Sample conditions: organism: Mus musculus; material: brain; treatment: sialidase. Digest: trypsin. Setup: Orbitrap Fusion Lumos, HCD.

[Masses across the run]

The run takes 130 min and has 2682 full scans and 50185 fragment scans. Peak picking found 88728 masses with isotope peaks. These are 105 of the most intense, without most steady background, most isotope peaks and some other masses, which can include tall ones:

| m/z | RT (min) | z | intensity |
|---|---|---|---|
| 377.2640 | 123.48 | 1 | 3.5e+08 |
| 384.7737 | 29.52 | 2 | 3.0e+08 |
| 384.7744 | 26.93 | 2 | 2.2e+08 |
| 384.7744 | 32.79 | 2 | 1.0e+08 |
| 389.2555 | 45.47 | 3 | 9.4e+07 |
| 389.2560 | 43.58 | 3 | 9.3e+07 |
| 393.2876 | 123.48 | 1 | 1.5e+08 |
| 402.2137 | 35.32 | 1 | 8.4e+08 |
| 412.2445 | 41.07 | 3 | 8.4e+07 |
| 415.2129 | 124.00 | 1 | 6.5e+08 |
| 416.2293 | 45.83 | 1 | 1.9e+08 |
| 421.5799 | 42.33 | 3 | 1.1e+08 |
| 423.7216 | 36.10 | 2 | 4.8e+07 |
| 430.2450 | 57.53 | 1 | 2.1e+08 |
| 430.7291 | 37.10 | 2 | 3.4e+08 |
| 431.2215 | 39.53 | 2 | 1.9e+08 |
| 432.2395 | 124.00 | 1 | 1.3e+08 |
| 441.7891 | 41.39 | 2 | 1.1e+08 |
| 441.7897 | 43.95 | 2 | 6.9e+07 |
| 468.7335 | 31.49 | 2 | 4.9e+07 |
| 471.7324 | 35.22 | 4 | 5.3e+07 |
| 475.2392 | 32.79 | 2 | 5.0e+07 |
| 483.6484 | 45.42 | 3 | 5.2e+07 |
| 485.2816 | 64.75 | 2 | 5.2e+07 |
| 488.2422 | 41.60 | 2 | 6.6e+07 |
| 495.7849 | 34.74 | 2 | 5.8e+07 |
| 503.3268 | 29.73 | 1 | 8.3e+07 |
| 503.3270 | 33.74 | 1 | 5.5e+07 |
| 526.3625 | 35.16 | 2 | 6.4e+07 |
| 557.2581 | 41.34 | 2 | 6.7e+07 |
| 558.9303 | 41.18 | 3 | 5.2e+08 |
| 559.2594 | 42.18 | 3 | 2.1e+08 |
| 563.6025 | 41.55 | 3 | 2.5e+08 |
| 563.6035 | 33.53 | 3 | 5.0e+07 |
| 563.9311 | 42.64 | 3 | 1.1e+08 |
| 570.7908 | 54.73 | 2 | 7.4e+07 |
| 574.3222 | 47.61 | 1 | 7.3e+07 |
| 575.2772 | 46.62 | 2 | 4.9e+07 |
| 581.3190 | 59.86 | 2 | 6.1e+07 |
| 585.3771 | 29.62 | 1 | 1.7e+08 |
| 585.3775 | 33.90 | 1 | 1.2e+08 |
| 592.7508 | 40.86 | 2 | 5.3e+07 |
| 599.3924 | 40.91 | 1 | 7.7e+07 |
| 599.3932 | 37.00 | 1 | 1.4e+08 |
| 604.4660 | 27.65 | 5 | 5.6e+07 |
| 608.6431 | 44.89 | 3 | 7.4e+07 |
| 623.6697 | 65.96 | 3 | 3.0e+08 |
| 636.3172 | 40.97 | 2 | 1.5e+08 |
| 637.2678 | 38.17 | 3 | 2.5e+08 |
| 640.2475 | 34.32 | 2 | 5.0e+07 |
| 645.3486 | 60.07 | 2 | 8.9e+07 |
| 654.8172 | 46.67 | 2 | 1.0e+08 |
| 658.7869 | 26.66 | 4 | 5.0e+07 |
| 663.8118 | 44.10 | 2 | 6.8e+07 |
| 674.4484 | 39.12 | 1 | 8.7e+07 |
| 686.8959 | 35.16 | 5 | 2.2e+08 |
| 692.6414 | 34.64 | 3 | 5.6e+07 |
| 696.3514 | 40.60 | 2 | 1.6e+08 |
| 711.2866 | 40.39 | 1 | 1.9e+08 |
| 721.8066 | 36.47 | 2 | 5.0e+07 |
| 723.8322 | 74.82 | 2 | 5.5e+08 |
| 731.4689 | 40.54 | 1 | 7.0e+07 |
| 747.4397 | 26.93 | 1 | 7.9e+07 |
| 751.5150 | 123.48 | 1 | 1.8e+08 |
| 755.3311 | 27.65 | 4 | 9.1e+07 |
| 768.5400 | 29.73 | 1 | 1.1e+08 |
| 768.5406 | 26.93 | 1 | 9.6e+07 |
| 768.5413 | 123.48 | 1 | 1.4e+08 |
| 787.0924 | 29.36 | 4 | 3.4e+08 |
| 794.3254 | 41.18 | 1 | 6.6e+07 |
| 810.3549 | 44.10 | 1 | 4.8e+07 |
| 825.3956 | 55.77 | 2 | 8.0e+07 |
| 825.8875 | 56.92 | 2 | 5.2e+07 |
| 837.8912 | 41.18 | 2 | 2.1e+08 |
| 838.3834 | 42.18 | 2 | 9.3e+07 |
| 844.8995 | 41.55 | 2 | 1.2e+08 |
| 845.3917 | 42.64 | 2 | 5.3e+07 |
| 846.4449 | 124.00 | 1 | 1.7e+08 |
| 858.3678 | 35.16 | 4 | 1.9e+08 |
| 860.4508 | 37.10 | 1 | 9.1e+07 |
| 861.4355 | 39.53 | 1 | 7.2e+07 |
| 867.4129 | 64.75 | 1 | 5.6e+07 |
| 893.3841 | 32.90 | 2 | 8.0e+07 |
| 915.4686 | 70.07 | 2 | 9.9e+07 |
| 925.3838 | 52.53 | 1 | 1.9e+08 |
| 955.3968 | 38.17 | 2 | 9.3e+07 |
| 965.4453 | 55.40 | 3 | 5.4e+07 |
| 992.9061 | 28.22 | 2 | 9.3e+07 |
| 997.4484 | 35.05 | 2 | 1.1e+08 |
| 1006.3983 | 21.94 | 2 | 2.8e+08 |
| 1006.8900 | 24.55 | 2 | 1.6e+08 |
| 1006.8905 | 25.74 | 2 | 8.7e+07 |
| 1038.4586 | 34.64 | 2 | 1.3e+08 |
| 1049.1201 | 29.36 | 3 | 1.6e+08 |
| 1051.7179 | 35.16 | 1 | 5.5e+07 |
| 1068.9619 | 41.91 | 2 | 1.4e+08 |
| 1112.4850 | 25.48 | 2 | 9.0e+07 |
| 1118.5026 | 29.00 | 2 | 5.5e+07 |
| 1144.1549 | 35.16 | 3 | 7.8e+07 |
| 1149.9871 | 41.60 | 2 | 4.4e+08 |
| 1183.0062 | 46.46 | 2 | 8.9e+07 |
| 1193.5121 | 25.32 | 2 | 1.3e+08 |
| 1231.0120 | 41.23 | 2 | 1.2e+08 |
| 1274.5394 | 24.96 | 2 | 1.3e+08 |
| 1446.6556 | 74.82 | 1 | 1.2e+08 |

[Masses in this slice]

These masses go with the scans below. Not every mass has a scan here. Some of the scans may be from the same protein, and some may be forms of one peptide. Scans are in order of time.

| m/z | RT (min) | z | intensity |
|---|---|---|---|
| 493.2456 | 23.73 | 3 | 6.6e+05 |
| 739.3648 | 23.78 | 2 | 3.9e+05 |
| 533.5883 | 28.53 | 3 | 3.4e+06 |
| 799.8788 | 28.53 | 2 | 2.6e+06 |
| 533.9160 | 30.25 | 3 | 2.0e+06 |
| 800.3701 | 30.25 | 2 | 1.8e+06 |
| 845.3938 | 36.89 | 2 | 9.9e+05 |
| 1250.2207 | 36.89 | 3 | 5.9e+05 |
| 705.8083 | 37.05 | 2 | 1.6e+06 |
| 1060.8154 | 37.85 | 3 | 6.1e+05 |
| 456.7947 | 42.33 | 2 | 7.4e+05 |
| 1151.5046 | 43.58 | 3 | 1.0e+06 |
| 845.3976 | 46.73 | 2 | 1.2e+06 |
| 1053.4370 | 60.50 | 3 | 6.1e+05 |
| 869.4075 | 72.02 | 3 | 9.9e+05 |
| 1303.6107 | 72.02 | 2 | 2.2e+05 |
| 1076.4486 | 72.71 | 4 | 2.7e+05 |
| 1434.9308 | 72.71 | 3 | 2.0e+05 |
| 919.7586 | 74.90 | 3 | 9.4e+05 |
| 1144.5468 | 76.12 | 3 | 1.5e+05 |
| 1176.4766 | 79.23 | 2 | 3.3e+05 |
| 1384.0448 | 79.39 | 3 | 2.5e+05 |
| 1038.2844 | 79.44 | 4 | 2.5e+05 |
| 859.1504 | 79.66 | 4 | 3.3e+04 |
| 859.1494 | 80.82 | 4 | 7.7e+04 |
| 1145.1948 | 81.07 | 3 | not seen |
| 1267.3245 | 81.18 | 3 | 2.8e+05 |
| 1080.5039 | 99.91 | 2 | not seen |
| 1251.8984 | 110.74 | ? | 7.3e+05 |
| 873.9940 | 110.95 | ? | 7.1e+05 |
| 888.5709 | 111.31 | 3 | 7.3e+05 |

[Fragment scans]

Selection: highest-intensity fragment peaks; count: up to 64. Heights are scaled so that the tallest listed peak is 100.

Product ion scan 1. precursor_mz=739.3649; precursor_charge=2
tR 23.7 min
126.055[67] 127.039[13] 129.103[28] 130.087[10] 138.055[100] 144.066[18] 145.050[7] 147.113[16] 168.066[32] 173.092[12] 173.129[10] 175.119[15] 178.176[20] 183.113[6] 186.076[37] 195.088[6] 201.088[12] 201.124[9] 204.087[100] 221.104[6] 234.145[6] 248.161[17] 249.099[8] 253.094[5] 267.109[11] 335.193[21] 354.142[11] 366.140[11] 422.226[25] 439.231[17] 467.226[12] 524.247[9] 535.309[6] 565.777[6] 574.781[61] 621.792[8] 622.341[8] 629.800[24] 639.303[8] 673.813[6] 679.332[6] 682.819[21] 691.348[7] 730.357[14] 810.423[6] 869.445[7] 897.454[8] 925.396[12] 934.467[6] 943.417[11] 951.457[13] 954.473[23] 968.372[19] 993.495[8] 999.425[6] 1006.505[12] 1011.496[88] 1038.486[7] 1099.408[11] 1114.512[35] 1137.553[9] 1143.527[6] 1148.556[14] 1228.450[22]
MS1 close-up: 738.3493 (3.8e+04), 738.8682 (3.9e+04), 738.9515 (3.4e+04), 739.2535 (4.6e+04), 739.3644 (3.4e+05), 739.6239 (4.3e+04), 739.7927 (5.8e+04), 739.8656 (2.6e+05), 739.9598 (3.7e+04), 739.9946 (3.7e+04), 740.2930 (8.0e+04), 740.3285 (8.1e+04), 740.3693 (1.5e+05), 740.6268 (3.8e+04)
Ranked matches:
  ISQ[Deamidated]HGGSSTSLSSTK, probability 99%
From: Serine/threonine-protein kinase DCLK1 (Dclk1, Q9JLM8)
Peaks accounted for: y1-H2O at 129.103; y1-NH3 at 130.087; y1 at 147.113; a2 at 173.129; b2-H2O at 183.113; b2 at 201.124; y2 at 248.161; y3 at 335.193; internal SQ[Deamidated]H at 354.142; y4 at 422.226; a4 at 439.231; b4 at 467.226; b5 at 524.247; y5 at 535.309; y12-H2O^2 at 565.777; y12^2 at 574.781; y6 at 622.341; y13^2 at 639.303; y14-H2O^2 at 673.813; y14^2 at 682.819; precursor-H2O^2 at 730.357; y8 at 810.423; y9 at 897.454; b10-H2O at 925.396; b10 at 943.417; y10 at 954.473; y11 at 1011.496; b11-H2O at 1038.486; b12 at 1143.527; y12 at 1148.556

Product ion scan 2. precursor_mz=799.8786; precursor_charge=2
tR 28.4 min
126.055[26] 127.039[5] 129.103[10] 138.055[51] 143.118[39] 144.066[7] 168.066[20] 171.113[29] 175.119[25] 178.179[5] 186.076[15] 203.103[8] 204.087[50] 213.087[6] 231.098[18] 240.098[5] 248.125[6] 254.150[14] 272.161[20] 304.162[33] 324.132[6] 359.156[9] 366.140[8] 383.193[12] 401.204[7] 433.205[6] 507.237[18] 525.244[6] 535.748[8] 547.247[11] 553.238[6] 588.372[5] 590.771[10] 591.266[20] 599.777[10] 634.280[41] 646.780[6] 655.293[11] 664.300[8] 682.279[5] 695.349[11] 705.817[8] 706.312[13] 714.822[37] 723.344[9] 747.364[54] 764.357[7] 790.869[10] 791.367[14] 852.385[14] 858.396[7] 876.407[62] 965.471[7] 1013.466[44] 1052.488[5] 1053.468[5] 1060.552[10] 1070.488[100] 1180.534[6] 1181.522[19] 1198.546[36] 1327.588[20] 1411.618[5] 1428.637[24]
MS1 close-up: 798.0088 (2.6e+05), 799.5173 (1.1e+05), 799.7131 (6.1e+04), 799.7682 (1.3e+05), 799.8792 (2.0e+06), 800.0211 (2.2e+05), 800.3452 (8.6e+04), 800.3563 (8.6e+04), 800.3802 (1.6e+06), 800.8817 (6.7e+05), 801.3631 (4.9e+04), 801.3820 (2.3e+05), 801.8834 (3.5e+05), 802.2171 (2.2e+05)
Ranked matches:
  AVTEQGHELSNEER, probability 99%
From: 14-3-3 protein beta/alpha (Ywhab, Q9CQV8)
Peaks accounted for: a2 at 143.118; b2 at 171.113; y1 at 175.119; internal TE-CO at 203.103; internal TE-H2O at 213.087; internal TE at 231.098; b3-H2O at 254.150; b3 at 272.161; y2 at 304.162; internal GHE at 324.132; internal TEQ at 359.156; b4-H2O at 383.193; b4 at 401.204; y3 at 433.205; y8^2 at 507.237; y9^2 at 535.748; y4 at 547.247; y10-H2O^2 at 590.771; y10-NH3^2 at 591.266; y10^2 at 599.777; y5 at 634.280; y11-H2O^2 at 655.293; y11^2 at 664.300; a7 at 695.349; y12-H2O^2 at 705.817; b7-NH3 at 706.312; y12^2 at 714.822; b7 at 723.344; y6 at 747.364; y13^2 at 764.357; precursor-H2O^2 at 790.869; precursor-NH3^2 at 791.367; b8 at 852.385; y7-H2O at 858.396; y7 at 876.407; b9 at 965.471; y8 at 1013.466; y9-NH3 at 1053.468; y9 at 1070.488; y10-H2O at 1180.534; y10-NH3 at 1181.522; y10 at 1198.546; y11 at 1327.588; y12-NH3 at 1411.618; y12 at 1428.637

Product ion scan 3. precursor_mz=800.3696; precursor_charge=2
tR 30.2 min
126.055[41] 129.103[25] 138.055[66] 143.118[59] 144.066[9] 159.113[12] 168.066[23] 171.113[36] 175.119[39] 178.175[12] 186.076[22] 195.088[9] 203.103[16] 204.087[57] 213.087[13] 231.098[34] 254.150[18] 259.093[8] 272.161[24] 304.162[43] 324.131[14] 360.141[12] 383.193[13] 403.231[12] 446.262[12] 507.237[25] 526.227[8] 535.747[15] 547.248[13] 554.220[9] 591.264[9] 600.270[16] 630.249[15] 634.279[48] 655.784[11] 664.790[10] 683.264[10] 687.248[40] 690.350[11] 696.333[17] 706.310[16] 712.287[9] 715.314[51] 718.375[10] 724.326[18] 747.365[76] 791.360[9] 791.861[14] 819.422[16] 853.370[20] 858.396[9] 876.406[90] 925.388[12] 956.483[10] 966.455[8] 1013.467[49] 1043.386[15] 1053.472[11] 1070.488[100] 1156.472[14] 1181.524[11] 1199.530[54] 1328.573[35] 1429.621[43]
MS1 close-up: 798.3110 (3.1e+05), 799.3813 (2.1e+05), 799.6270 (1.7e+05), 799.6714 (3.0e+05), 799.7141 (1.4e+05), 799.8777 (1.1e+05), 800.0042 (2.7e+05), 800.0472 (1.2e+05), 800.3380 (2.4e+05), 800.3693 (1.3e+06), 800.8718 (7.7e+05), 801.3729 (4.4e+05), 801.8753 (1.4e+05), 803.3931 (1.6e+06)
Against scan 2, the neutral mass is about 0.98 Da heavier. Recurring here: that scan's y4, y5, y6, y7, y8, y8^2, y9 and y9^2. Moved by the same mass, divided by the ion's charge: that scan's b7 to 724.326, b8 to 853.370, b9 to 966.455, y10 to 1199.530, y10^2 to 600.270.
Ranked matches:
  AVTEQ[Deamidated]GHELSNEER, probability 99%
From: 14-3-3 protein beta/alpha (Ywhab, Q9CQV8)
Peaks accounted for: a2 at 143.118; b2 at 171.113; y1 at 175.119; internal GH at 195.088; internal TE-CO at 203.103; internal TE-H2O at 213.087; internal TE at 231.098; b3-H2O at 254.150; internal EQ[Deamidated] at 259.093; b3 at 272.161; y2 at 304.162; internal Q[Deamidated]GH at 324.131; internal TEQ[Deamidated] at 360.141; b4-H2O at 383.193; y8^2 at 507.237; y9^2 at 535.747; y4 at 547.248; y10-H2O^2 at 591.264; y10^2 at 600.270; y5 at 634.279; y11-H2O^2 at 655.784; y11^2 at 664.790; a7 at 696.333; b7-H2O at 706.310; y12^2 at 715.314; b7 at 724.326; y6 at 747.365; precursor-H2O^2 at 791.360; precursor-NH3^2 at 791.861; b8 at 853.370; y7-H2O at 858.396; y7 at 876.406; b9 at 966.455; y8 at 1013.467; y9 at 1070.488; y10-H2O at 1181.524; y10 at 1199.530; y11 at 1328.573; y12 at 1429.621

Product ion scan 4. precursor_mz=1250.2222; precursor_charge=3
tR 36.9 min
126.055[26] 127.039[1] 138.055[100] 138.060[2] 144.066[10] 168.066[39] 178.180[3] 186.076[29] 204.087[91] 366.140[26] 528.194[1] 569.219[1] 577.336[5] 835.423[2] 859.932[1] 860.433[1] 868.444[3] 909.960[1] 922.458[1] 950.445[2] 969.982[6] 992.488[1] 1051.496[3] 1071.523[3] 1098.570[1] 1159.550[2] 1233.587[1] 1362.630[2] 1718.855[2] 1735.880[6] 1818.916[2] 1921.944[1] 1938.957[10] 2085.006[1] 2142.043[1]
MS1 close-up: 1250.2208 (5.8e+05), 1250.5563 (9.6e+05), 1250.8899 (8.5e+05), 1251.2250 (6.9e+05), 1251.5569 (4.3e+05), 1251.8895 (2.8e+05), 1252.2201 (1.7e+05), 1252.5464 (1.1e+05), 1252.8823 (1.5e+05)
Ranked matches:
  IISENKTDEEPGYIK plus an N-glycan near 2013 Da; its composition is open, probability 90%
From: Glutamate receptor ionotropic, NMDA 2B (Grin2b, Q01097)
Peaks accounted for: oxonium HexNAc fragment at 138.055; oxonium HexNAc fragment at 144.066; oxonium HexNAc-2H2O at 168.066; oxonium HexNAc-H2O at 186.076; oxonium HexNAc at 204.087; oxonium HexHexNAc at 366.140; oxonium Hex2HexNAc at 528.194; y5 at 577.336; y7 at 835.423; Y0^2 at 868.444; y8 at 950.445; Y1^2 at 969.982; y9 at 1051.496; Y2^2 at 1071.523; b10 at 1159.550; Y4^2 at 1233.587; Y0 at 1735.880; Y1 at 1938.957; Y1+Fuc at 2085.006; Y2 at 2142.043

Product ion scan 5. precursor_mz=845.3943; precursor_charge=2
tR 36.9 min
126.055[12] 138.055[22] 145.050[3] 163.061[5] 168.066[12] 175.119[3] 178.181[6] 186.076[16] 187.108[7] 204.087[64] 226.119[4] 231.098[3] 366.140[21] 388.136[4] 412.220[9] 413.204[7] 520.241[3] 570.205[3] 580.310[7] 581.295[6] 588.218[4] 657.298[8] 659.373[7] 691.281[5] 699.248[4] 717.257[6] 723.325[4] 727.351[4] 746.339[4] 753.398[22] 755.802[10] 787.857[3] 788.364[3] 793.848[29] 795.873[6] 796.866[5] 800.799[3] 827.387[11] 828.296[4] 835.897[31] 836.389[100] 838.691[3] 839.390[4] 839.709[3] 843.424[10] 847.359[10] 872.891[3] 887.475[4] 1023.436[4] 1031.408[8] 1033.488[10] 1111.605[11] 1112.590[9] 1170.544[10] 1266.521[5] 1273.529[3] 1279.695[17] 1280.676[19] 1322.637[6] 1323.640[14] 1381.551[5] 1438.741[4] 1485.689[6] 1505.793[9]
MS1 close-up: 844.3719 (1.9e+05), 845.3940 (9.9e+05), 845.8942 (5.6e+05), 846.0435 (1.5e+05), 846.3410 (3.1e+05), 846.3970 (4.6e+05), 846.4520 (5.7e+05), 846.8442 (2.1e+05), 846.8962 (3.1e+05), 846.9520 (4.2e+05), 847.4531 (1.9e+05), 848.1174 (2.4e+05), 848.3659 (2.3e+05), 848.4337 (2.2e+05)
Ranked matches: no confident match

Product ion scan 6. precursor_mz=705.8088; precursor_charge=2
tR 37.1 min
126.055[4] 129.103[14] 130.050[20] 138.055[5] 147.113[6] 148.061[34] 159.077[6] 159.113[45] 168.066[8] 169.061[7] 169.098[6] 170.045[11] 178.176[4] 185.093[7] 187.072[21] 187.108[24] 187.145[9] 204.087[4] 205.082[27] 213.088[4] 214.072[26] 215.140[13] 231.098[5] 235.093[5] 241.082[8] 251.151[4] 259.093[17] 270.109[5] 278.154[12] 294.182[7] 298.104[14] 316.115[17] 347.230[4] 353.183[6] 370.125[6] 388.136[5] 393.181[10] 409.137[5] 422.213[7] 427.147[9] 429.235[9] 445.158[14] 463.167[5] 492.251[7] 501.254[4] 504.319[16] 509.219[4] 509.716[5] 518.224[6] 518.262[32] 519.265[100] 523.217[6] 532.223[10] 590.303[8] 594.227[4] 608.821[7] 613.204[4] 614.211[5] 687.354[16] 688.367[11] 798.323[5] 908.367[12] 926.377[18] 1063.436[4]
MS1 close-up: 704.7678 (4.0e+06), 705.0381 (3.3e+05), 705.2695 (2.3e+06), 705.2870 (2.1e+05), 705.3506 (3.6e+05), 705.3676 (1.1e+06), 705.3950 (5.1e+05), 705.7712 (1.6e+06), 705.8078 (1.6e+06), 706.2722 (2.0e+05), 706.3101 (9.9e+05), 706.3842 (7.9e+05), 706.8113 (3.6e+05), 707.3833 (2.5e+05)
Ranked matches:
  EGSSHNWQHITD, probability 75%
From: Aspartate aminotransferase, mitochondrial (Got2, P05202), if the peptide is right
Peaks accounted for: a2 at 159.077; b2-H2O at 169.061; b2 at 187.072; y2 at 235.093; b9-H2O^2 at 523.217; b9^2 at 532.223; b6-H2O at 594.227; b7 at 798.323; b8-H2O at 908.367; b8 at 926.377; b9 at 1063.436

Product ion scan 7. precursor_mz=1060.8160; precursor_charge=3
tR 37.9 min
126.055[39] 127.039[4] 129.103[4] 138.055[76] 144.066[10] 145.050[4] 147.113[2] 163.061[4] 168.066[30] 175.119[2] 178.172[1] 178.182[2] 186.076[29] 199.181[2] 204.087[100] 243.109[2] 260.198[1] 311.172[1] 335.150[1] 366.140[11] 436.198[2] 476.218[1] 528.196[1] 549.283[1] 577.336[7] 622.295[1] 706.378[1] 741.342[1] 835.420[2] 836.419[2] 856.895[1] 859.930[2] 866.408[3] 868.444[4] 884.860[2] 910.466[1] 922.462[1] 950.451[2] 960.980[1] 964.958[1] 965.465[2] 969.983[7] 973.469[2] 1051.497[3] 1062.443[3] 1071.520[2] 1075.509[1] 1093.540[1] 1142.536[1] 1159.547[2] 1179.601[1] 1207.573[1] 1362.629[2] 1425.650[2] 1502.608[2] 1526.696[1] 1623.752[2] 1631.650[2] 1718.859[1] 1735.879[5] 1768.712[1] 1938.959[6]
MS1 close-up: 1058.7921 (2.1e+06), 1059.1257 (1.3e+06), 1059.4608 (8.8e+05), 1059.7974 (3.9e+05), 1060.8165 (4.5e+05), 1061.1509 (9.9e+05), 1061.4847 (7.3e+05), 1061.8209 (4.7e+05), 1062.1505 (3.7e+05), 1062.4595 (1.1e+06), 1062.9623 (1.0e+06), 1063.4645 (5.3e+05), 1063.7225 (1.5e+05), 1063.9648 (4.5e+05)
Ranked matches:
  IISENKTDEEPGYIK with an N-glycan of about 1445 Da, composition not settled, probability 90%
From: Glutamate receptor ionotropic, NMDA 2B (Grin2b, Q01097)
Peaks accounted for: y1-H2O at 129.103; oxonium HexNAc fragment at 138.055; oxonium HexNAc fragment at 144.066; y1 at 147.113; oxonium HexNAc-2H2O at 168.066; oxonium HexNAc-H2O at 186.076; a2 at 199.181; oxonium HexNAc at 204.087; y2 at 260.198; oxonium HexHexNAc at 366.140; oxonium Hex2HexNAc at 528.196; y5 at 577.336; y6 at 706.378; y7 at 835.420; Y0^2 at 868.444; y8 at 950.451; Y1^2 at 969.983; y9 at 1051.497; Y2^2 at 1071.520; b10 at 1159.547; y10 at 1179.601; Y0 at 1735.879; Y1 at 1938.959

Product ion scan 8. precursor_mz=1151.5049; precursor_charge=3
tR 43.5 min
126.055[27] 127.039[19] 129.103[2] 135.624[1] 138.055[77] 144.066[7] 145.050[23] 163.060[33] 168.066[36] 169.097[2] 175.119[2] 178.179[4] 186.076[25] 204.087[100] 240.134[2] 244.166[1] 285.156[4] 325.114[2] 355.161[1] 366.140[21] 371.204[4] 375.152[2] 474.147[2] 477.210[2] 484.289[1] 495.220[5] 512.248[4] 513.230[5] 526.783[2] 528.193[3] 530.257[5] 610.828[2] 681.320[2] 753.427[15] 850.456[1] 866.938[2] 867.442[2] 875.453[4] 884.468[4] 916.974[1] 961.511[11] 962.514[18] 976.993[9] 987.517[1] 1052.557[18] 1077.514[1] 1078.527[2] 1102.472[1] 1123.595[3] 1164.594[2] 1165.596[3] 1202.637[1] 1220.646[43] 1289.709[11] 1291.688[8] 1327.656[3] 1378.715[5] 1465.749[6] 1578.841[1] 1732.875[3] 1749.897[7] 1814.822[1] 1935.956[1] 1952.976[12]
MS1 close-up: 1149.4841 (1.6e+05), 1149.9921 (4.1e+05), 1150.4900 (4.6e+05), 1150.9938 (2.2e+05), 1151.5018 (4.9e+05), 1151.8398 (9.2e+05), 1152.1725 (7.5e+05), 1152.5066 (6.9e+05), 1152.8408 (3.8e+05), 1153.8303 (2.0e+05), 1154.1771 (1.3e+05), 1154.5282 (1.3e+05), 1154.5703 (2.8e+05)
Ranked matches:
  GN[Glycan:HexNAc2Hex8]LSSAPAPAMPTALHSK, probability 90%
From: Neuronal pentraxin receptor (Nptxr, Q99J85)
Peaks accounted for: y1-H2O at 129.103; oxonium HexNAc fragment at 138.055; oxonium HexNAc fragment at 144.066; oxonium HexNAc-2H2O at 168.066; internal AP at 169.097; oxonium HexNAc-H2O at 186.076; oxonium HexNAc at 204.087; internal APA at 240.134; b3 at 285.156; b4-NH3 at 355.161; oxonium HexHexNAc at 366.140; y3 at 371.204; y4 at 484.289; b6-H2O at 512.248; b6-NH3 at 513.230; y10^2 at 526.783; oxonium Hex2HexNAc at 528.193; b6 at 530.257; y12^2 at 610.828; b8-NH3 at 681.320; y7 at 753.427; y8-NH3 at 867.442; Y0^2 at 875.453; y8 at 884.468; Y1^2 at 976.993; y10 at 1052.557; b12-NH3 at 1077.514; Y2^2 at 1078.527; y11 at 1123.595; y12-H2O at 1202.637; y12 at 1220.646; y13 at 1291.688; y14 at 1378.715; y15 at 1465.749; y16 at 1578.841; Y0 at 1749.897; Y1 at 1952.976

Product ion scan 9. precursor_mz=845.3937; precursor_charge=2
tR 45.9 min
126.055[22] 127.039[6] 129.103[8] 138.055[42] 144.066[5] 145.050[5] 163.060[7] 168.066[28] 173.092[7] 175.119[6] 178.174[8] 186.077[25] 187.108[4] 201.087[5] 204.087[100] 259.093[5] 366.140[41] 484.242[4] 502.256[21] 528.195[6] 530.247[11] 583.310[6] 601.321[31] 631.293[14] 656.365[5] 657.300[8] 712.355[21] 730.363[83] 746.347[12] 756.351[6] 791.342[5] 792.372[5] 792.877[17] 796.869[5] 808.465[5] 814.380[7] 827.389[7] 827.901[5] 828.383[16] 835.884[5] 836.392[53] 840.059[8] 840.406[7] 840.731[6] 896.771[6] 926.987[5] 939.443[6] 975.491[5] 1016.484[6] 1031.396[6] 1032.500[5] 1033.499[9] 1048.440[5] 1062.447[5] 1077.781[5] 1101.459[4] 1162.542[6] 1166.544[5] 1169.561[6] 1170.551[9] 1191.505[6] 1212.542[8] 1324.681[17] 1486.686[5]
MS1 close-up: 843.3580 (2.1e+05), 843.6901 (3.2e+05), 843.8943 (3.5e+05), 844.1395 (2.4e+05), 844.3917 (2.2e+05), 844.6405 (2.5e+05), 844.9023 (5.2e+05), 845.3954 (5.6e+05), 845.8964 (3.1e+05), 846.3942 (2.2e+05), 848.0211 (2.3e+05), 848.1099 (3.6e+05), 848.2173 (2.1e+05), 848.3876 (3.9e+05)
Ranked matches:
  INENDAENMLEEIR, probability 35%
From: Negative regulator of ubiquitin like proteins 1 (NUB1, E1BZ00, Gallus gallus), if the peptide is right
Peaks accounted for: y1 at 175.119; precursor-H2O^2 at 836.392; y8-NH3 at 1016.484; b9 at 1031.396; y8 at 1033.499

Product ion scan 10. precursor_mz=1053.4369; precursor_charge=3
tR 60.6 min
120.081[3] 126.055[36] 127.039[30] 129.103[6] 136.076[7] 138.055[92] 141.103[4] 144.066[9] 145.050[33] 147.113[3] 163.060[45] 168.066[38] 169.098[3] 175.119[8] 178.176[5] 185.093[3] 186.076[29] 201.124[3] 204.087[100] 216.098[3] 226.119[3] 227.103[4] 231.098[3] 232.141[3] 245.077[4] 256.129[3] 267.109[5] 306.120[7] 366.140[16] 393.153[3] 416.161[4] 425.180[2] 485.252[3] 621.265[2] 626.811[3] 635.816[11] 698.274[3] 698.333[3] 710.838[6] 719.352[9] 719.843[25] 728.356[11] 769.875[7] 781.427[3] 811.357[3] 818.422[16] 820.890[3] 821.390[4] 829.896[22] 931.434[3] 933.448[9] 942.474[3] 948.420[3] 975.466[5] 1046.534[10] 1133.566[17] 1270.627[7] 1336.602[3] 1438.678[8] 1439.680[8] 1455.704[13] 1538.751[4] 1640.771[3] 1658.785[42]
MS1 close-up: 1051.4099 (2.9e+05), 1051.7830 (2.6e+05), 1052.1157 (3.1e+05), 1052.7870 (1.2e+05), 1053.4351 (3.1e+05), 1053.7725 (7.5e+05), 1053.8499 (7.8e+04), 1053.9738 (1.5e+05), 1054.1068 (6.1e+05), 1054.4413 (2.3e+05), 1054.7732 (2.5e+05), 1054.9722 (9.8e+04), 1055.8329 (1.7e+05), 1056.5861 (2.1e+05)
Ranked matches:
  AN[Glycan:HexNAc2Hex8]HSLDVSFYFR, probability 90%
From: Contactin-associated protein 1 (Cntnap1, O54991)
Peaks accounted for: Imm-F at 120.081; Imm-Y at 136.076; oxonium HexNAc fragment at 138.055; oxonium HexNAc fragment at 144.066; oxonium HexNAc-2H2O at 168.066; y1 at 175.119; oxonium HexNAc-H2O at 186.076; internal SL at 201.124; oxonium HexNAc at 204.087; b3-NH3 at 306.120; oxonium HexHexNAc at 366.140; b4-NH3 at 393.153; y3 at 485.252; b6-NH3 at 621.265; y10-H2O^2 at 626.811; y10^2 at 635.816; y5 at 719.352; Y0^2 at 728.356; y6 at 818.422; Y1^2 at 829.896; Y2^2 at 931.434; y7 at 933.448; y8 at 1046.534; y9 at 1133.566; y10 at 1270.627; Y0 at 1455.704; Y1 at 1658.785

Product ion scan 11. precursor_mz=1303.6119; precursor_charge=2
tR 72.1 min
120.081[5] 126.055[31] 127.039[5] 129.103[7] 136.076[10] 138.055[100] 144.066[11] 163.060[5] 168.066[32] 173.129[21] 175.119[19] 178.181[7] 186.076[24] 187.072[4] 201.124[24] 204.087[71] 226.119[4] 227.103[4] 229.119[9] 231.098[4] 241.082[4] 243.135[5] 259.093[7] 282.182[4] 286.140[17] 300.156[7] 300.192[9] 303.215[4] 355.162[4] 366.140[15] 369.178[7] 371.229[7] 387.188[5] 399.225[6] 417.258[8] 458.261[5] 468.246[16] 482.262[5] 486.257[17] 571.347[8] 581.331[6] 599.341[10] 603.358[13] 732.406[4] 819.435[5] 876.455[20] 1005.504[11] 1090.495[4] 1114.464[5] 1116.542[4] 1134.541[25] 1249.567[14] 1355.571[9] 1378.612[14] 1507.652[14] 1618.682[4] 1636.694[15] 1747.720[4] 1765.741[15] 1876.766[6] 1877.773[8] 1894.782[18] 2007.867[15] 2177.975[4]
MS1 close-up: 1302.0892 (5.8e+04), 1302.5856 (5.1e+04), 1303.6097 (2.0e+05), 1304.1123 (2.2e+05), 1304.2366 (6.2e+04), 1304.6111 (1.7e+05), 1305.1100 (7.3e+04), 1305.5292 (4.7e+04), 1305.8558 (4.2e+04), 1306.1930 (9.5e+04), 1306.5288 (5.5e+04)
Ranked matches:
  SIVEGIIEEEEEDEEGSESVNKR, probability 99%
From: Protein phosphatase methylesterase 1 (Ppme1, Q8BVQ5)
Peaks accounted for: a2 at 173.129; y1 at 175.119; internal EG at 187.072; b2 at 201.124; internal VE at 229.119; internal EE-CO at 231.098; internal EE-H2O at 241.082; internal IE at 243.135; internal EE at 259.093; b3-H2O at 282.182; internal VEG at 286.140; internal EGI at 300.156; b3 at 300.192; y2 at 303.215; internal IVEG at 399.225; y3 at 417.258; a5 at 458.261; b5-H2O at 468.246; b5 at 486.257; a6 at 571.347; b6-H2O at 581.331; b6 at 599.341; y5 at 603.358; y6 at 732.406; y7 at 819.435; y8 at 876.455; y9 at 1005.504; y10 at 1134.541; y11 at 1249.567; y12 at 1378.612; y13 at 1507.652; y14-H2O at 1618.682; y14 at 1636.694; y15-H2O at 1747.720; y15 at 1765.741; y16-H2O at 1876.766; y16-H2O 13C at 1877.773; y16 at 1894.782; y17 at 2007.867; y19 at 2177.975

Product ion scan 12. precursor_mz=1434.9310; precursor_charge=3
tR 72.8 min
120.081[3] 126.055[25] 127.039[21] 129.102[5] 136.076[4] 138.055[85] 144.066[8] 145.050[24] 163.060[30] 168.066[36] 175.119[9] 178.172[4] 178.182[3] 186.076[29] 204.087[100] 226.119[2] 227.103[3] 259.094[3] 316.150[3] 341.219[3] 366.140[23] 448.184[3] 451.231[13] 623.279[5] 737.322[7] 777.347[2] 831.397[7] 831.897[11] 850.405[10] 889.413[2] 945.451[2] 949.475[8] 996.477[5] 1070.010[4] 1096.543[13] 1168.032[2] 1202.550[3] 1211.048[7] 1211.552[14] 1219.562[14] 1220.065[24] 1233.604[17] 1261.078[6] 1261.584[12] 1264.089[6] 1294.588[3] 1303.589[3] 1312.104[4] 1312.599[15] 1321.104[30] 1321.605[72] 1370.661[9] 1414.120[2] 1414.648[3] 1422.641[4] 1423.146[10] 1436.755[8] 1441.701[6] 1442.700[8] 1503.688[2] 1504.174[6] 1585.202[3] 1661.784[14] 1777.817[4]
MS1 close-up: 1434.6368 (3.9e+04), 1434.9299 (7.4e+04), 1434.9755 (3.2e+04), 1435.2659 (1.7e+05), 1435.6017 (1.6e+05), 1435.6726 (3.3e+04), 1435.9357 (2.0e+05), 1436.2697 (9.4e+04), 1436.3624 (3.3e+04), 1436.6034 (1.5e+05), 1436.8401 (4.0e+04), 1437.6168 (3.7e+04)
Ranked matches:
  DAN[Glycan:HexNAc2Hex9]FTLDGYAHHFVLNGDFER, probability 90%
From: Contactin-associated protein 1 (Cntnap1, O54991)
Peaks accounted for: Imm-F at 120.081; Imm-Y at 136.076; oxonium HexNAc fragment at 138.055; oxonium HexNAc fragment at 144.066; oxonium HexNAc-2H2O at 168.066; y1 at 175.119; oxonium HexNAc-H2O at 186.076; oxonium HexNAc at 204.087; y3^2 at 226.119; oxonium HexHexNAc at 366.140; b4 at 448.184; y3 at 451.231; y5 at 623.279; y6 at 737.322; b7 at 777.347; y14^2 at 831.397; y14^2 13C at 831.897; y7 at 850.405; y16^2 at 945.451; y8 at 949.475; y9 at 1096.543; Y0^2 at 1219.562; Y0^2 13C at 1220.065; y10 at 1233.604; Y1^2 at 1321.104; Y1^2 13C at 1321.605; y11 at 1370.661; Y2^2 at 1422.641; Y2^2 13C at 1423.146; y12 at 1441.701; y12 13C at 1442.700; y14 at 1661.784

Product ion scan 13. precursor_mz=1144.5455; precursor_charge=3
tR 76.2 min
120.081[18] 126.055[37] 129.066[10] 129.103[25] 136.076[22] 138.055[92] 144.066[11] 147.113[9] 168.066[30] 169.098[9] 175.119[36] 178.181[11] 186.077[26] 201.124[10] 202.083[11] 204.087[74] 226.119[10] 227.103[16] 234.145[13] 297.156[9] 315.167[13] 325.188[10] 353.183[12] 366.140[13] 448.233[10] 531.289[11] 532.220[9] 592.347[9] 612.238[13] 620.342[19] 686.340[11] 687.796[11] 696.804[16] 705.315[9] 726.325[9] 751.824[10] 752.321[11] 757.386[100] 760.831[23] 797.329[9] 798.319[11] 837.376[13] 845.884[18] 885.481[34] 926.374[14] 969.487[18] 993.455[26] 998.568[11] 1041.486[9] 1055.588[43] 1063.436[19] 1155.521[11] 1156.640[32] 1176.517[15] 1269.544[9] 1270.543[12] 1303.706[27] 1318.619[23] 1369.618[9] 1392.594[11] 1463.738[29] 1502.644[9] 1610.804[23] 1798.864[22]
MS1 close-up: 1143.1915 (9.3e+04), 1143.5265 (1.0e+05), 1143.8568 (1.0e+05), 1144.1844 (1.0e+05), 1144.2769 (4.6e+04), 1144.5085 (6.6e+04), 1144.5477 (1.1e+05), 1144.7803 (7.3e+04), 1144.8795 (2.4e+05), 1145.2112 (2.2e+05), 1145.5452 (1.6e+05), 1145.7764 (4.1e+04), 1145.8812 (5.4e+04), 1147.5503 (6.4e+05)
Ranked matches:
  EGSSHNWQHITDQIGMFC[Carbamidomethyl]FTGLKPEQVER, probability 99%
From: Aspartate aminotransferase, mitochondrial (Got2, P05202)
Peaks accounted for: Imm-F at 120.081; y1 at 175.119; internal PE at 227.103; y4 at 531.289; b9^2 at 532.220; b6 at 612.238; b12-H2O^2 at 687.796; b12^2 at 696.804; b13-H2O^2 at 751.824; b13-NH3^2 at 752.321; y6 at 757.386; b13^2 at 760.831; b7 at 798.319; b15-NH3^2 at 837.376; b15^2 at 845.884; y7 at 885.481; b8 at 926.374; y8 at 998.568; y9 at 1055.588; b9 at 1063.436; y10 at 1156.640; b10 at 1176.517; y11 at 1303.706; b12 at 1392.594; y12 at 1463.738; b13-H2O at 1502.644; y13 at 1610.804; y15 at 1798.864

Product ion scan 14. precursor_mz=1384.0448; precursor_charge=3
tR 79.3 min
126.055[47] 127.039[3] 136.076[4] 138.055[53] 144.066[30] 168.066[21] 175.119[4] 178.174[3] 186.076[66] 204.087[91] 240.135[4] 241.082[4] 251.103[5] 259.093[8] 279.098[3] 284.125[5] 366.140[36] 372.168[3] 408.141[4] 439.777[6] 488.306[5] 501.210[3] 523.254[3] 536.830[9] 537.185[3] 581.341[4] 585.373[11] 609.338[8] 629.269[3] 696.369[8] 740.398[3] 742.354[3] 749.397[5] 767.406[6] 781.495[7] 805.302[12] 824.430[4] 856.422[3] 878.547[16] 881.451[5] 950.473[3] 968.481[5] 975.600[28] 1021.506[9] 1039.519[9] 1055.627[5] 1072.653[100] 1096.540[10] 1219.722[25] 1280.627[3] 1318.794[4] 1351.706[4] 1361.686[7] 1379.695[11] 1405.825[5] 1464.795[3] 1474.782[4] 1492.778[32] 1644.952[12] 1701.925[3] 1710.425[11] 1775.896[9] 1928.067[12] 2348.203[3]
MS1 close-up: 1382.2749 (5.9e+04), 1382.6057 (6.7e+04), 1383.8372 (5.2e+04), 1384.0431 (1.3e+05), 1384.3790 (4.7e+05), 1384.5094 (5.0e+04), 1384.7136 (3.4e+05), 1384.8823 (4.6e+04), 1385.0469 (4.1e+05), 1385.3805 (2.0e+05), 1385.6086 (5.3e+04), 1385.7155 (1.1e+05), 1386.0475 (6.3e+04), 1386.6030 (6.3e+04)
Ranked matches:
  SLSALHSAGGSAGPSVLPGEPAASVFPPPPVPLLSR and O-linked sugar of composition HexNAc2Hex2 (+730.264 Da), position not fixed by the fragments, probability 90%
From: Neuronal pentraxin receptor (Nptxr, Q99J85)
Peaks accounted for: oxonium HexNAc fragment at 138.055; oxonium HexNAc fragment at 144.066; oxonium HexNAc-2H2O at 168.066; y1 at 175.119; oxonium HexNAc-H2O at 186.076; oxonium HexNAc at 204.087; internal PAA at 240.135; internal PGE at 284.125; oxonium HexHexNAc at 366.140; y8^2 at 439.777; y9^2 at 488.306; internal PGEPAA at 523.254; y10^2 at 536.830; a6 at 581.341; y5 at 585.373; b6 at 609.338; b7 at 696.369; b8-H2O at 749.397; b8 at 767.406; y7 at 781.495; b9 at 824.430; y8 at 878.547; b10 at 881.451; b11-H2O at 950.473; b11 at 968.481; y9 at 975.600; b12-H2O at 1021.506; b12 at 1039.519; y10-NH3 at 1055.627; y10 at 1072.653; b13 at 1096.540; y11 at 1219.722; b15 at 1280.627; y12 at 1318.794; a16 at 1351.706; b16-H2O at 1361.686; b16 at 1379.695; y13 at 1405.825; y31^2 at 1474.782; b17 at 1492.778; y16 at 1644.952; Y0^2 at 1710.425; b20 at 1775.896; y19 at 1928.067; b26 at 2348.203

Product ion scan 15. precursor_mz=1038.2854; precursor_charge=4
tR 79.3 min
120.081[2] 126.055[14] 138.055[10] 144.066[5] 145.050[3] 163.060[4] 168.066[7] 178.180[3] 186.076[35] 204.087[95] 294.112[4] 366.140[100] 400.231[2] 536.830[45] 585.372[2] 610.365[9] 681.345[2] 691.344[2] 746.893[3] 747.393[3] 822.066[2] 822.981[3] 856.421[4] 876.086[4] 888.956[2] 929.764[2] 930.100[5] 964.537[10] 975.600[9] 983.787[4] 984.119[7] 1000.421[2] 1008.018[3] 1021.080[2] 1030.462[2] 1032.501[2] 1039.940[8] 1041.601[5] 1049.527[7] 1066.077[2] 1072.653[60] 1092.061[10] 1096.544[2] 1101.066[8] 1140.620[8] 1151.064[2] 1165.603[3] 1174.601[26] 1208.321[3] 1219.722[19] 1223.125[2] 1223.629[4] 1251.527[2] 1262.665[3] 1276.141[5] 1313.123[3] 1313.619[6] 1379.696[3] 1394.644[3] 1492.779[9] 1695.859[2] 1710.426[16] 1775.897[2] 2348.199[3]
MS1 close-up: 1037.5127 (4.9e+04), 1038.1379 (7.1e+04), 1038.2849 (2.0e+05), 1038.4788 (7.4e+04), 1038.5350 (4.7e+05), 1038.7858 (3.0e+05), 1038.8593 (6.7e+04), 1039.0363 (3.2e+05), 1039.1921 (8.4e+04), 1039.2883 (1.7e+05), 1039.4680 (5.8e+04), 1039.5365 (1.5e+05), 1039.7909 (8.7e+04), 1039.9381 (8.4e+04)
Ranked matches: unassigned

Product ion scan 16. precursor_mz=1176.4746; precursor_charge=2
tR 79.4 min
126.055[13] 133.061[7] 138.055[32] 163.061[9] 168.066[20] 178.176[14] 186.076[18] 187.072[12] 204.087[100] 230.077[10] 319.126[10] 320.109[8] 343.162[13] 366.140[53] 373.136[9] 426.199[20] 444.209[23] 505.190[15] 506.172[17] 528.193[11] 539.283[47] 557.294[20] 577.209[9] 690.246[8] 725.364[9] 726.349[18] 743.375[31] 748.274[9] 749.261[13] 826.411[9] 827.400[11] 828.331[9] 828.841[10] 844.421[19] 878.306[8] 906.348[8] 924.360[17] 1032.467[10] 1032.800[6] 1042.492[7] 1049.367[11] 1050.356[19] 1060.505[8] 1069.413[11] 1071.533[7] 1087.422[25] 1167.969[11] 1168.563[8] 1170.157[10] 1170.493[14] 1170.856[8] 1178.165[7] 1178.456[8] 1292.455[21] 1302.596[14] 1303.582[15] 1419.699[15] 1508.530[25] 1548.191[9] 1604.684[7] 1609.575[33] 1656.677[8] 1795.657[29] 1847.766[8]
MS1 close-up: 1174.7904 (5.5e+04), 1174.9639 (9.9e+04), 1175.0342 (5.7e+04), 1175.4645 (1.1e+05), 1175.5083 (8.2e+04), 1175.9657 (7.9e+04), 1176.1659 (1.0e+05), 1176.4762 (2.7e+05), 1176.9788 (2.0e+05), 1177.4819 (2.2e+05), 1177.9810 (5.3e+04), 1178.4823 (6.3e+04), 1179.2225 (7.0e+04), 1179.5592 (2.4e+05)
Ranked matches:
  DNLTLWTSENQGDEGDAGEGEN[Deamidated], probability 75%
  DNLTLWTSENQ[Deamidated]GDEGDAGEGEN, probability 10%
From: 14-3-3 protein beta/alpha (Ywhab, Q9CQV8)
Fragments explained for the first candidate: internal EG at 187.072; b2 at 230.077; y3 at 320.109; b3 at 343.162; internal EGDA at 373.136; b4-H2O at 426.199; b4 at 444.209; y5 at 506.172; b5-H2O at 539.283; b5 at 557.294; y6 at 577.209; b6-H2O at 725.364; b6-NH3 at 726.349; b6 at 743.375; y8 at 749.261; b7-H2O at 826.411; b7-NH3 at 827.400; b7 at 844.421; y9 at 878.306; b9-H2O at 1042.492; y11 at 1050.356; b9 at 1060.505; precursor-NH3^2 at 1167.969; y13 at 1292.455; b11 at 1302.596; y15 at 1508.530; y16 at 1609.575; y17 at 1795.657

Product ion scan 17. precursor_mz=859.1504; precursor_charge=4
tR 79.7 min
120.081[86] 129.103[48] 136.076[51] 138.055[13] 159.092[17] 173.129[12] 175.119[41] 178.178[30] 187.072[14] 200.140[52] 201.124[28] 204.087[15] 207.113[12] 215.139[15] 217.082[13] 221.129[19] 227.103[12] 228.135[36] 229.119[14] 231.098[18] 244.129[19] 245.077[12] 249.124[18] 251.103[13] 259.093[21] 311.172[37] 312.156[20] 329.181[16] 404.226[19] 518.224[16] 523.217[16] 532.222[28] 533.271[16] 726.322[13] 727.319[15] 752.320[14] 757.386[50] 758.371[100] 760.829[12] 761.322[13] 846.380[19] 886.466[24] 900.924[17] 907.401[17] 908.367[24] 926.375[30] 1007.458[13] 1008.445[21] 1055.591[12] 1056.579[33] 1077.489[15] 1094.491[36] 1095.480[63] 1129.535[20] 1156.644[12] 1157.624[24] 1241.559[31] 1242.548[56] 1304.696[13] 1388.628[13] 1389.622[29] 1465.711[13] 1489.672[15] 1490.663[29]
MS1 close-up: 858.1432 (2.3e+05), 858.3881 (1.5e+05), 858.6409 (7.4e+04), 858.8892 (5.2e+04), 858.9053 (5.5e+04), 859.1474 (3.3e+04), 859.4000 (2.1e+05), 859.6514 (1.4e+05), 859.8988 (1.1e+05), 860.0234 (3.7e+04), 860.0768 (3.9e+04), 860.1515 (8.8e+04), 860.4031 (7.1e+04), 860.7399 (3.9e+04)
Ranked matches:
  EGSSHNWQHITDQ[Deamidated]IGMFC[Carbamidomethyl]FTGLKPEQ[Deamidated]VER, probability 45%
From: Aspartate aminotransferase, mitochondrial (Got2, P05202), if the peptide is right
Peaks accounted for: Imm-F at 120.081; Imm-W at 159.092; y1 at 175.119; b2 at 187.072; b9-H2O^2 at 523.217; b9^2 at 532.222; b13-H2O^2 at 752.320; y6 at 758.371; b13^2 at 761.322; b15^2 at 846.380; y7 at 886.466; b8-H2O at 908.367; b8 at 926.375; y9 at 1056.579; y19^2 at 1129.535; y10 at 1157.624; y11 at 1304.696

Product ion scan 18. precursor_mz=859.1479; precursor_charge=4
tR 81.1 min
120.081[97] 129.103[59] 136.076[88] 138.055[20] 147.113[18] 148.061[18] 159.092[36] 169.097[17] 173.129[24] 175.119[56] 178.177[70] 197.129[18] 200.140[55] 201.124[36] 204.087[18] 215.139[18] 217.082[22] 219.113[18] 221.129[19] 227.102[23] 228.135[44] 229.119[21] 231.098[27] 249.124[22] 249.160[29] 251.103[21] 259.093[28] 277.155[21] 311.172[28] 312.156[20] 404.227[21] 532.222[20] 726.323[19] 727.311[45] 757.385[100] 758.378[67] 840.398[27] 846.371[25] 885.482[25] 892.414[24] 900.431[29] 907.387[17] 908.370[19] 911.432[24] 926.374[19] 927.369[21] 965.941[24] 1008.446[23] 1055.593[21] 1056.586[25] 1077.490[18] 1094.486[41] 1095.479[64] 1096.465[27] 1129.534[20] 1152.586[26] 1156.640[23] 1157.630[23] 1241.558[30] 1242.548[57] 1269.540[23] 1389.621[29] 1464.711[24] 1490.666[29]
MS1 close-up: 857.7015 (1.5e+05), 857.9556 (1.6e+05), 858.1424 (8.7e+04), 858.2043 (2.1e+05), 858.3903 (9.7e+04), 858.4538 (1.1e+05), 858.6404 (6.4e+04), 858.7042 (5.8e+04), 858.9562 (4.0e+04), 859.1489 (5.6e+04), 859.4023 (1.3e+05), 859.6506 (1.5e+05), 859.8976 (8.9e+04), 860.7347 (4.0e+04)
Against scan 13, this peptide measures about 1.95 Da heavier. The peaks in common include that scan's b8, b9^2 and y1.
Ranked matches:
  EGSSHNWQHITDQ[Deamidated]IGMFC[Carbamidomethyl]FTGLKPEQ[Deamidated]VER, probability 75%
  EGSSHNWQHITDQ[Deamidated]IGMFC[Carbamidomethyl]FTGLKPEQVER selected as M+1, probability 10%
From: Aspartate aminotransferase, mitochondrial (Got2, P05202)
Fragments explained for the first candidate: Imm-F at 120.081; Imm-W at 159.092; y1 at 175.119; b9^2 at 532.222; y6 at 758.378; b15^2 at 846.371; y15^2 at 900.431; b8-H2O at 908.370; b8 at 926.374; b8 13C at 927.369; y9 at 1056.586; y19^2 at 1129.534; y10 at 1157.630; y12 at 1464.711

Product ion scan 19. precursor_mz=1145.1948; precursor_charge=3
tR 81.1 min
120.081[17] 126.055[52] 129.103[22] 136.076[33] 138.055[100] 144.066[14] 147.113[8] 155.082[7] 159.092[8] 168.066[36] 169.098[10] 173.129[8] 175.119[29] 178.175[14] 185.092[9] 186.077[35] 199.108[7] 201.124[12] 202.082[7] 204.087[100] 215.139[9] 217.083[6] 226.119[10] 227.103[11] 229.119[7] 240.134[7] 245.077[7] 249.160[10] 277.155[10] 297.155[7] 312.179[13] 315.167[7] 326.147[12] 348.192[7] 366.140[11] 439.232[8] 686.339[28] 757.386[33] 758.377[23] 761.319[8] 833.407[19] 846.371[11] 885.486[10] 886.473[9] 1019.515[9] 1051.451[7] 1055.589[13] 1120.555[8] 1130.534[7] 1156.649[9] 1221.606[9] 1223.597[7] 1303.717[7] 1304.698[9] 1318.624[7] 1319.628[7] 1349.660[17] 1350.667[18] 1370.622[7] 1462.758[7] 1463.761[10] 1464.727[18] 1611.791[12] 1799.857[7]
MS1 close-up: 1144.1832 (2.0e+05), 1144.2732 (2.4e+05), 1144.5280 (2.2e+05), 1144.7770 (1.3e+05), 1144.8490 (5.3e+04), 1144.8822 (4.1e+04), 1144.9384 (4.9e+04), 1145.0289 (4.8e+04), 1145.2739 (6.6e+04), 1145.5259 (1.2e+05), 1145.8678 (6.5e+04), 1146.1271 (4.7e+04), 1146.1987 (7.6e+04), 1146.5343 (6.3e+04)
Ranked matches:
  EGSSHNWQ[Deamidated]HITDQIGMFC[Carbamidomethyl]FTGLKPEQ[Deamidated]VER, probability 40%
  EGSSHNWQHITDQ[Deamidated]IGMFC[Carbamidomethyl]FTGLKPEQ[Deamidated]VER, probability 30%
  EGSSHN[Deamidated]WQHITDQIGMFC[Carbamidomethyl]FTGLKPEQ[Deamidated]VER, probability 5%
From: Aspartate aminotransferase, mitochondrial (Got2, P05202), if the peptide is right
Fragments explained for the first candidate: Imm-F at 120.081; Imm-W at 159.092; y1 at 175.119; y6 at 758.377; b13^2 at 761.319; b15^2 at 846.371; y7 at 886.473; y11 at 1304.698; y22^2 at 1318.624; y12 at 1464.727; y13 at 1611.791; y15 at 1799.857

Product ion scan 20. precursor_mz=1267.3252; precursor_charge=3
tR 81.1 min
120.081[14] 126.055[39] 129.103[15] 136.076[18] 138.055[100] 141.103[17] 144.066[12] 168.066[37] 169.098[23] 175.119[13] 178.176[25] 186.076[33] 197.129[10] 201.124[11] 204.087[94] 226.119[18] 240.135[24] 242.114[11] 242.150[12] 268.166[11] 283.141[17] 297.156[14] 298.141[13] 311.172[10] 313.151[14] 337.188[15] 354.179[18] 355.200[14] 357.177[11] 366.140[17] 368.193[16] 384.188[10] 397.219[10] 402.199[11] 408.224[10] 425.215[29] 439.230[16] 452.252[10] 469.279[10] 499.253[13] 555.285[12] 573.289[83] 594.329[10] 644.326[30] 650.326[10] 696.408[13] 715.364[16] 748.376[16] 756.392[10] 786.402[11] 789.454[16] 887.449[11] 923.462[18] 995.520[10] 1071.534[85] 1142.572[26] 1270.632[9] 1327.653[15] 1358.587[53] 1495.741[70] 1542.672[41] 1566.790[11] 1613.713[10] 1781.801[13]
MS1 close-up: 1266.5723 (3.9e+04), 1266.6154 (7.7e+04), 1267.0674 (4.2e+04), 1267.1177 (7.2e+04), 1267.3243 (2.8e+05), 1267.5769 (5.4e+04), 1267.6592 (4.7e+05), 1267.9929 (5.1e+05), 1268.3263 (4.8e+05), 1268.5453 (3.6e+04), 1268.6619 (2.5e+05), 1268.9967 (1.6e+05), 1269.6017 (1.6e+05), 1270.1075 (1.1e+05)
Ranked matches:
  APEPKPEFHVHEPGKLQFEVQKVDRPVDTSETK selected as M+1, probability 30%
  SHGGPALSREGSGRWGTGSSILSALQDLFSVTWLNR, probability 20%
From: Titin (Ttn, A2ASS6), if the peptide is right
Fragments explained for the first candidate: Imm-F at 120.081; y1-H2O at 129.103; a2 at 141.103; b2 at 169.098; y5^2 at 283.141; b3 at 298.141; b13^2 at 748.376; b13 at 1495.741

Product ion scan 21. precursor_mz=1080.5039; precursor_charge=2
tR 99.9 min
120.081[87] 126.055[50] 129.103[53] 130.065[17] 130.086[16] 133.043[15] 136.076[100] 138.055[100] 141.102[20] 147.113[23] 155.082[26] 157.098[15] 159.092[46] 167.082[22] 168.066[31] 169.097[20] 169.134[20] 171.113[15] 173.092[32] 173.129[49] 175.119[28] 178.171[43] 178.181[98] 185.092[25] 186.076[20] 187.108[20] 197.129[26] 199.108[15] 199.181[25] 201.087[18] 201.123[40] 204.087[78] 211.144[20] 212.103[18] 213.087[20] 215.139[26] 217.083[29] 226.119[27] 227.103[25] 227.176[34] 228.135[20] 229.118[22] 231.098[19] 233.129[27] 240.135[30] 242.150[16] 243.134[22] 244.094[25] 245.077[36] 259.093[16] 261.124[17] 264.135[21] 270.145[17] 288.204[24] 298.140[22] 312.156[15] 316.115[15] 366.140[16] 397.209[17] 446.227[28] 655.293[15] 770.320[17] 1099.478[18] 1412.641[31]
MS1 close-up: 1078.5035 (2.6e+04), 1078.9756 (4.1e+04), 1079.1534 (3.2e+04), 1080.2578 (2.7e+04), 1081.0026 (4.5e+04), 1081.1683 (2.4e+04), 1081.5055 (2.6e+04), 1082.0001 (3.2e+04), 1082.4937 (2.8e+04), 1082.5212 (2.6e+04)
Ranked matches:
  TAFDEAIAELDTLN[Deamidated]EESYK, probability 80%
From: 14-3-3 protein beta/alpha (Ywhab, Q9CQV8), if the peptide is right
Peaks accounted for: Imm-F at 120.081; y1-H2O at 129.103; y1-NH3 at 130.086; Imm-Y at 136.076; y1 at 147.113; b2-H2O at 155.082; b2 at 173.092; internal DEA at 316.115; y3 at 397.209; y5 at 655.293; y6 at 770.320; y9 at 1099.478; y12 at 1412.641

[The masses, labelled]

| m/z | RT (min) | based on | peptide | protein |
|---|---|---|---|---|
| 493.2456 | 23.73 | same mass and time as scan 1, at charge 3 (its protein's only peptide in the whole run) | ISQ[Deamidated]HGGSSTSLSSTK | Dclk1 (rests on one peptide) |
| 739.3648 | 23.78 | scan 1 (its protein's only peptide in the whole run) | ISQ[Deamidated]HGGSSTSLSSTK | Dclk1 (rests on one peptide) |
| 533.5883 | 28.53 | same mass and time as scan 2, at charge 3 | AVTEQGHELSNEER | Ywhab |
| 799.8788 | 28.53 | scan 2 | AVTEQGHELSNEER | Ywhab |
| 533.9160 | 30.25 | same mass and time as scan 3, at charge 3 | AVTEQ[Deamidated]GHELSNEER | Ywhab |
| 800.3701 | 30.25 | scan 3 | AVTEQ[Deamidated]GHELSNEER | Ywhab |
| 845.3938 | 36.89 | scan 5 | not assigned | - |
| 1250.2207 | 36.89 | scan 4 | IISENKTDEEPGYIK carrying about 2013 Da of N-glycan of unsettled composition | Grin2b |
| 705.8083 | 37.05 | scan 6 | EGSSHNWQHITD (uncertain) | Got2, if the peptide is right |
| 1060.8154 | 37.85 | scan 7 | IISENKTDEEPGYIK plus an N-glycan near 1445 Da; its composition is open | Grin2b |
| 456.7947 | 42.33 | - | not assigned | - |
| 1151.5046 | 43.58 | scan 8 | GN[Glycan:HexNAc2Hex8]LSSAPAPAMPTALHSK | Nptxr |
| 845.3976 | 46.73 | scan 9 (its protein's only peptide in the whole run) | INENDAENMLEEIR (only a guess) | NUB1, if the peptide is right (rests on one peptide) |
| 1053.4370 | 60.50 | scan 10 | AN[Glycan:HexNAc2Hex8]HSLDVSFYFR | Cntnap1 |
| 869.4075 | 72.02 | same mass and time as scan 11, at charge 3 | SIVEGIIEEEEEDEEGSESVNKR | Ppme1 |
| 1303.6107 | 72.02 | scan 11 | SIVEGIIEEEEEDEEGSESVNKR | Ppme1 |
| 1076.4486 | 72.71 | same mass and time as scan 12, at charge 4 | DAN[Glycan:HexNAc2Hex9]FTLDGYAHHFVLNGDFER | Cntnap1 |
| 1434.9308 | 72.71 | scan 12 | DAN[Glycan:HexNAc2Hex9]FTLDGYAHHFVLNGDFER | Cntnap1 |
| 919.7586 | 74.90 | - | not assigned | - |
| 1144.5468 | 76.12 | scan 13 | EGSSHNWQHITDQIGMFC[Carbamidomethyl]FTGLKPEQVER | Got2 |
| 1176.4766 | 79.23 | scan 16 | DNLTLWTSENQGDEGDAGEGEN[Deamidated] (site uncertain) | Ywhab |
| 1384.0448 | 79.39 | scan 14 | SLSALHSAGGSAGPSVLPGEPAASVFPPPPVPLLSR plus O-linked sugar of composition HexNAc2Hex2 (+730.264 Da), site not determined | Nptxr |
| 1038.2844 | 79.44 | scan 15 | not assigned | - |
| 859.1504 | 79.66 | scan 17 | EGSSHNWQHITDQ[Deamidated]IGMFC[Carbamidomethyl]FTGLKPEQ[Deamidated]VER (only a guess) | Got2, if the peptide is right |
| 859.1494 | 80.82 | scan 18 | EGSSHNWQHITDQ[Deamidated]IGMFC[Carbamidomethyl]FTGLKPEQ[Deamidated]VER (uncertain) | Got2 |
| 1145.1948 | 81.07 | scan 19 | EGSSHNWQ[Deamidated]HITDQIGMFC[Carbamidomethyl]FTGLKPEQ[Deamidated]VER (only a guess) | Got2, if the peptide is right |
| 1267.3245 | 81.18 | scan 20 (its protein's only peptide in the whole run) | APEPKPEFHVHEPGKLQFEVQKVDRPVDTSETK selected as M+1 (only a guess) | Ttn, if the peptide is right (rests on one peptide) |
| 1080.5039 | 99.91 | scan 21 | TAFDEAIAELDTLN[Deamidated]EESYK (uncertain) | Ywhab, if the peptide is right |
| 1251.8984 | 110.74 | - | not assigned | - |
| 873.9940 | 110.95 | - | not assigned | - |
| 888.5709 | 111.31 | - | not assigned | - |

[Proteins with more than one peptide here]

- Scans 2, 3 and 16: 2 peptides of 14-3-3 protein beta/alpha (Ywhab, Q9CQV8). These scans cover residues 30-43 and 225-246 of its 246 residues. Scan 21 may belong here too.
- Scans 8 and 14: 2 peptides of Neuronal pentraxin receptor (Nptxr, Q99J85). These scans cover residues 57-92 and 210-227 of its 493 residues.
- Scans 10 and 12: 2 peptides of Contactin-associated protein 1 (Cntnap1, O54991). These scans cover residues 275-295 and 804-815 of its 1385 residues.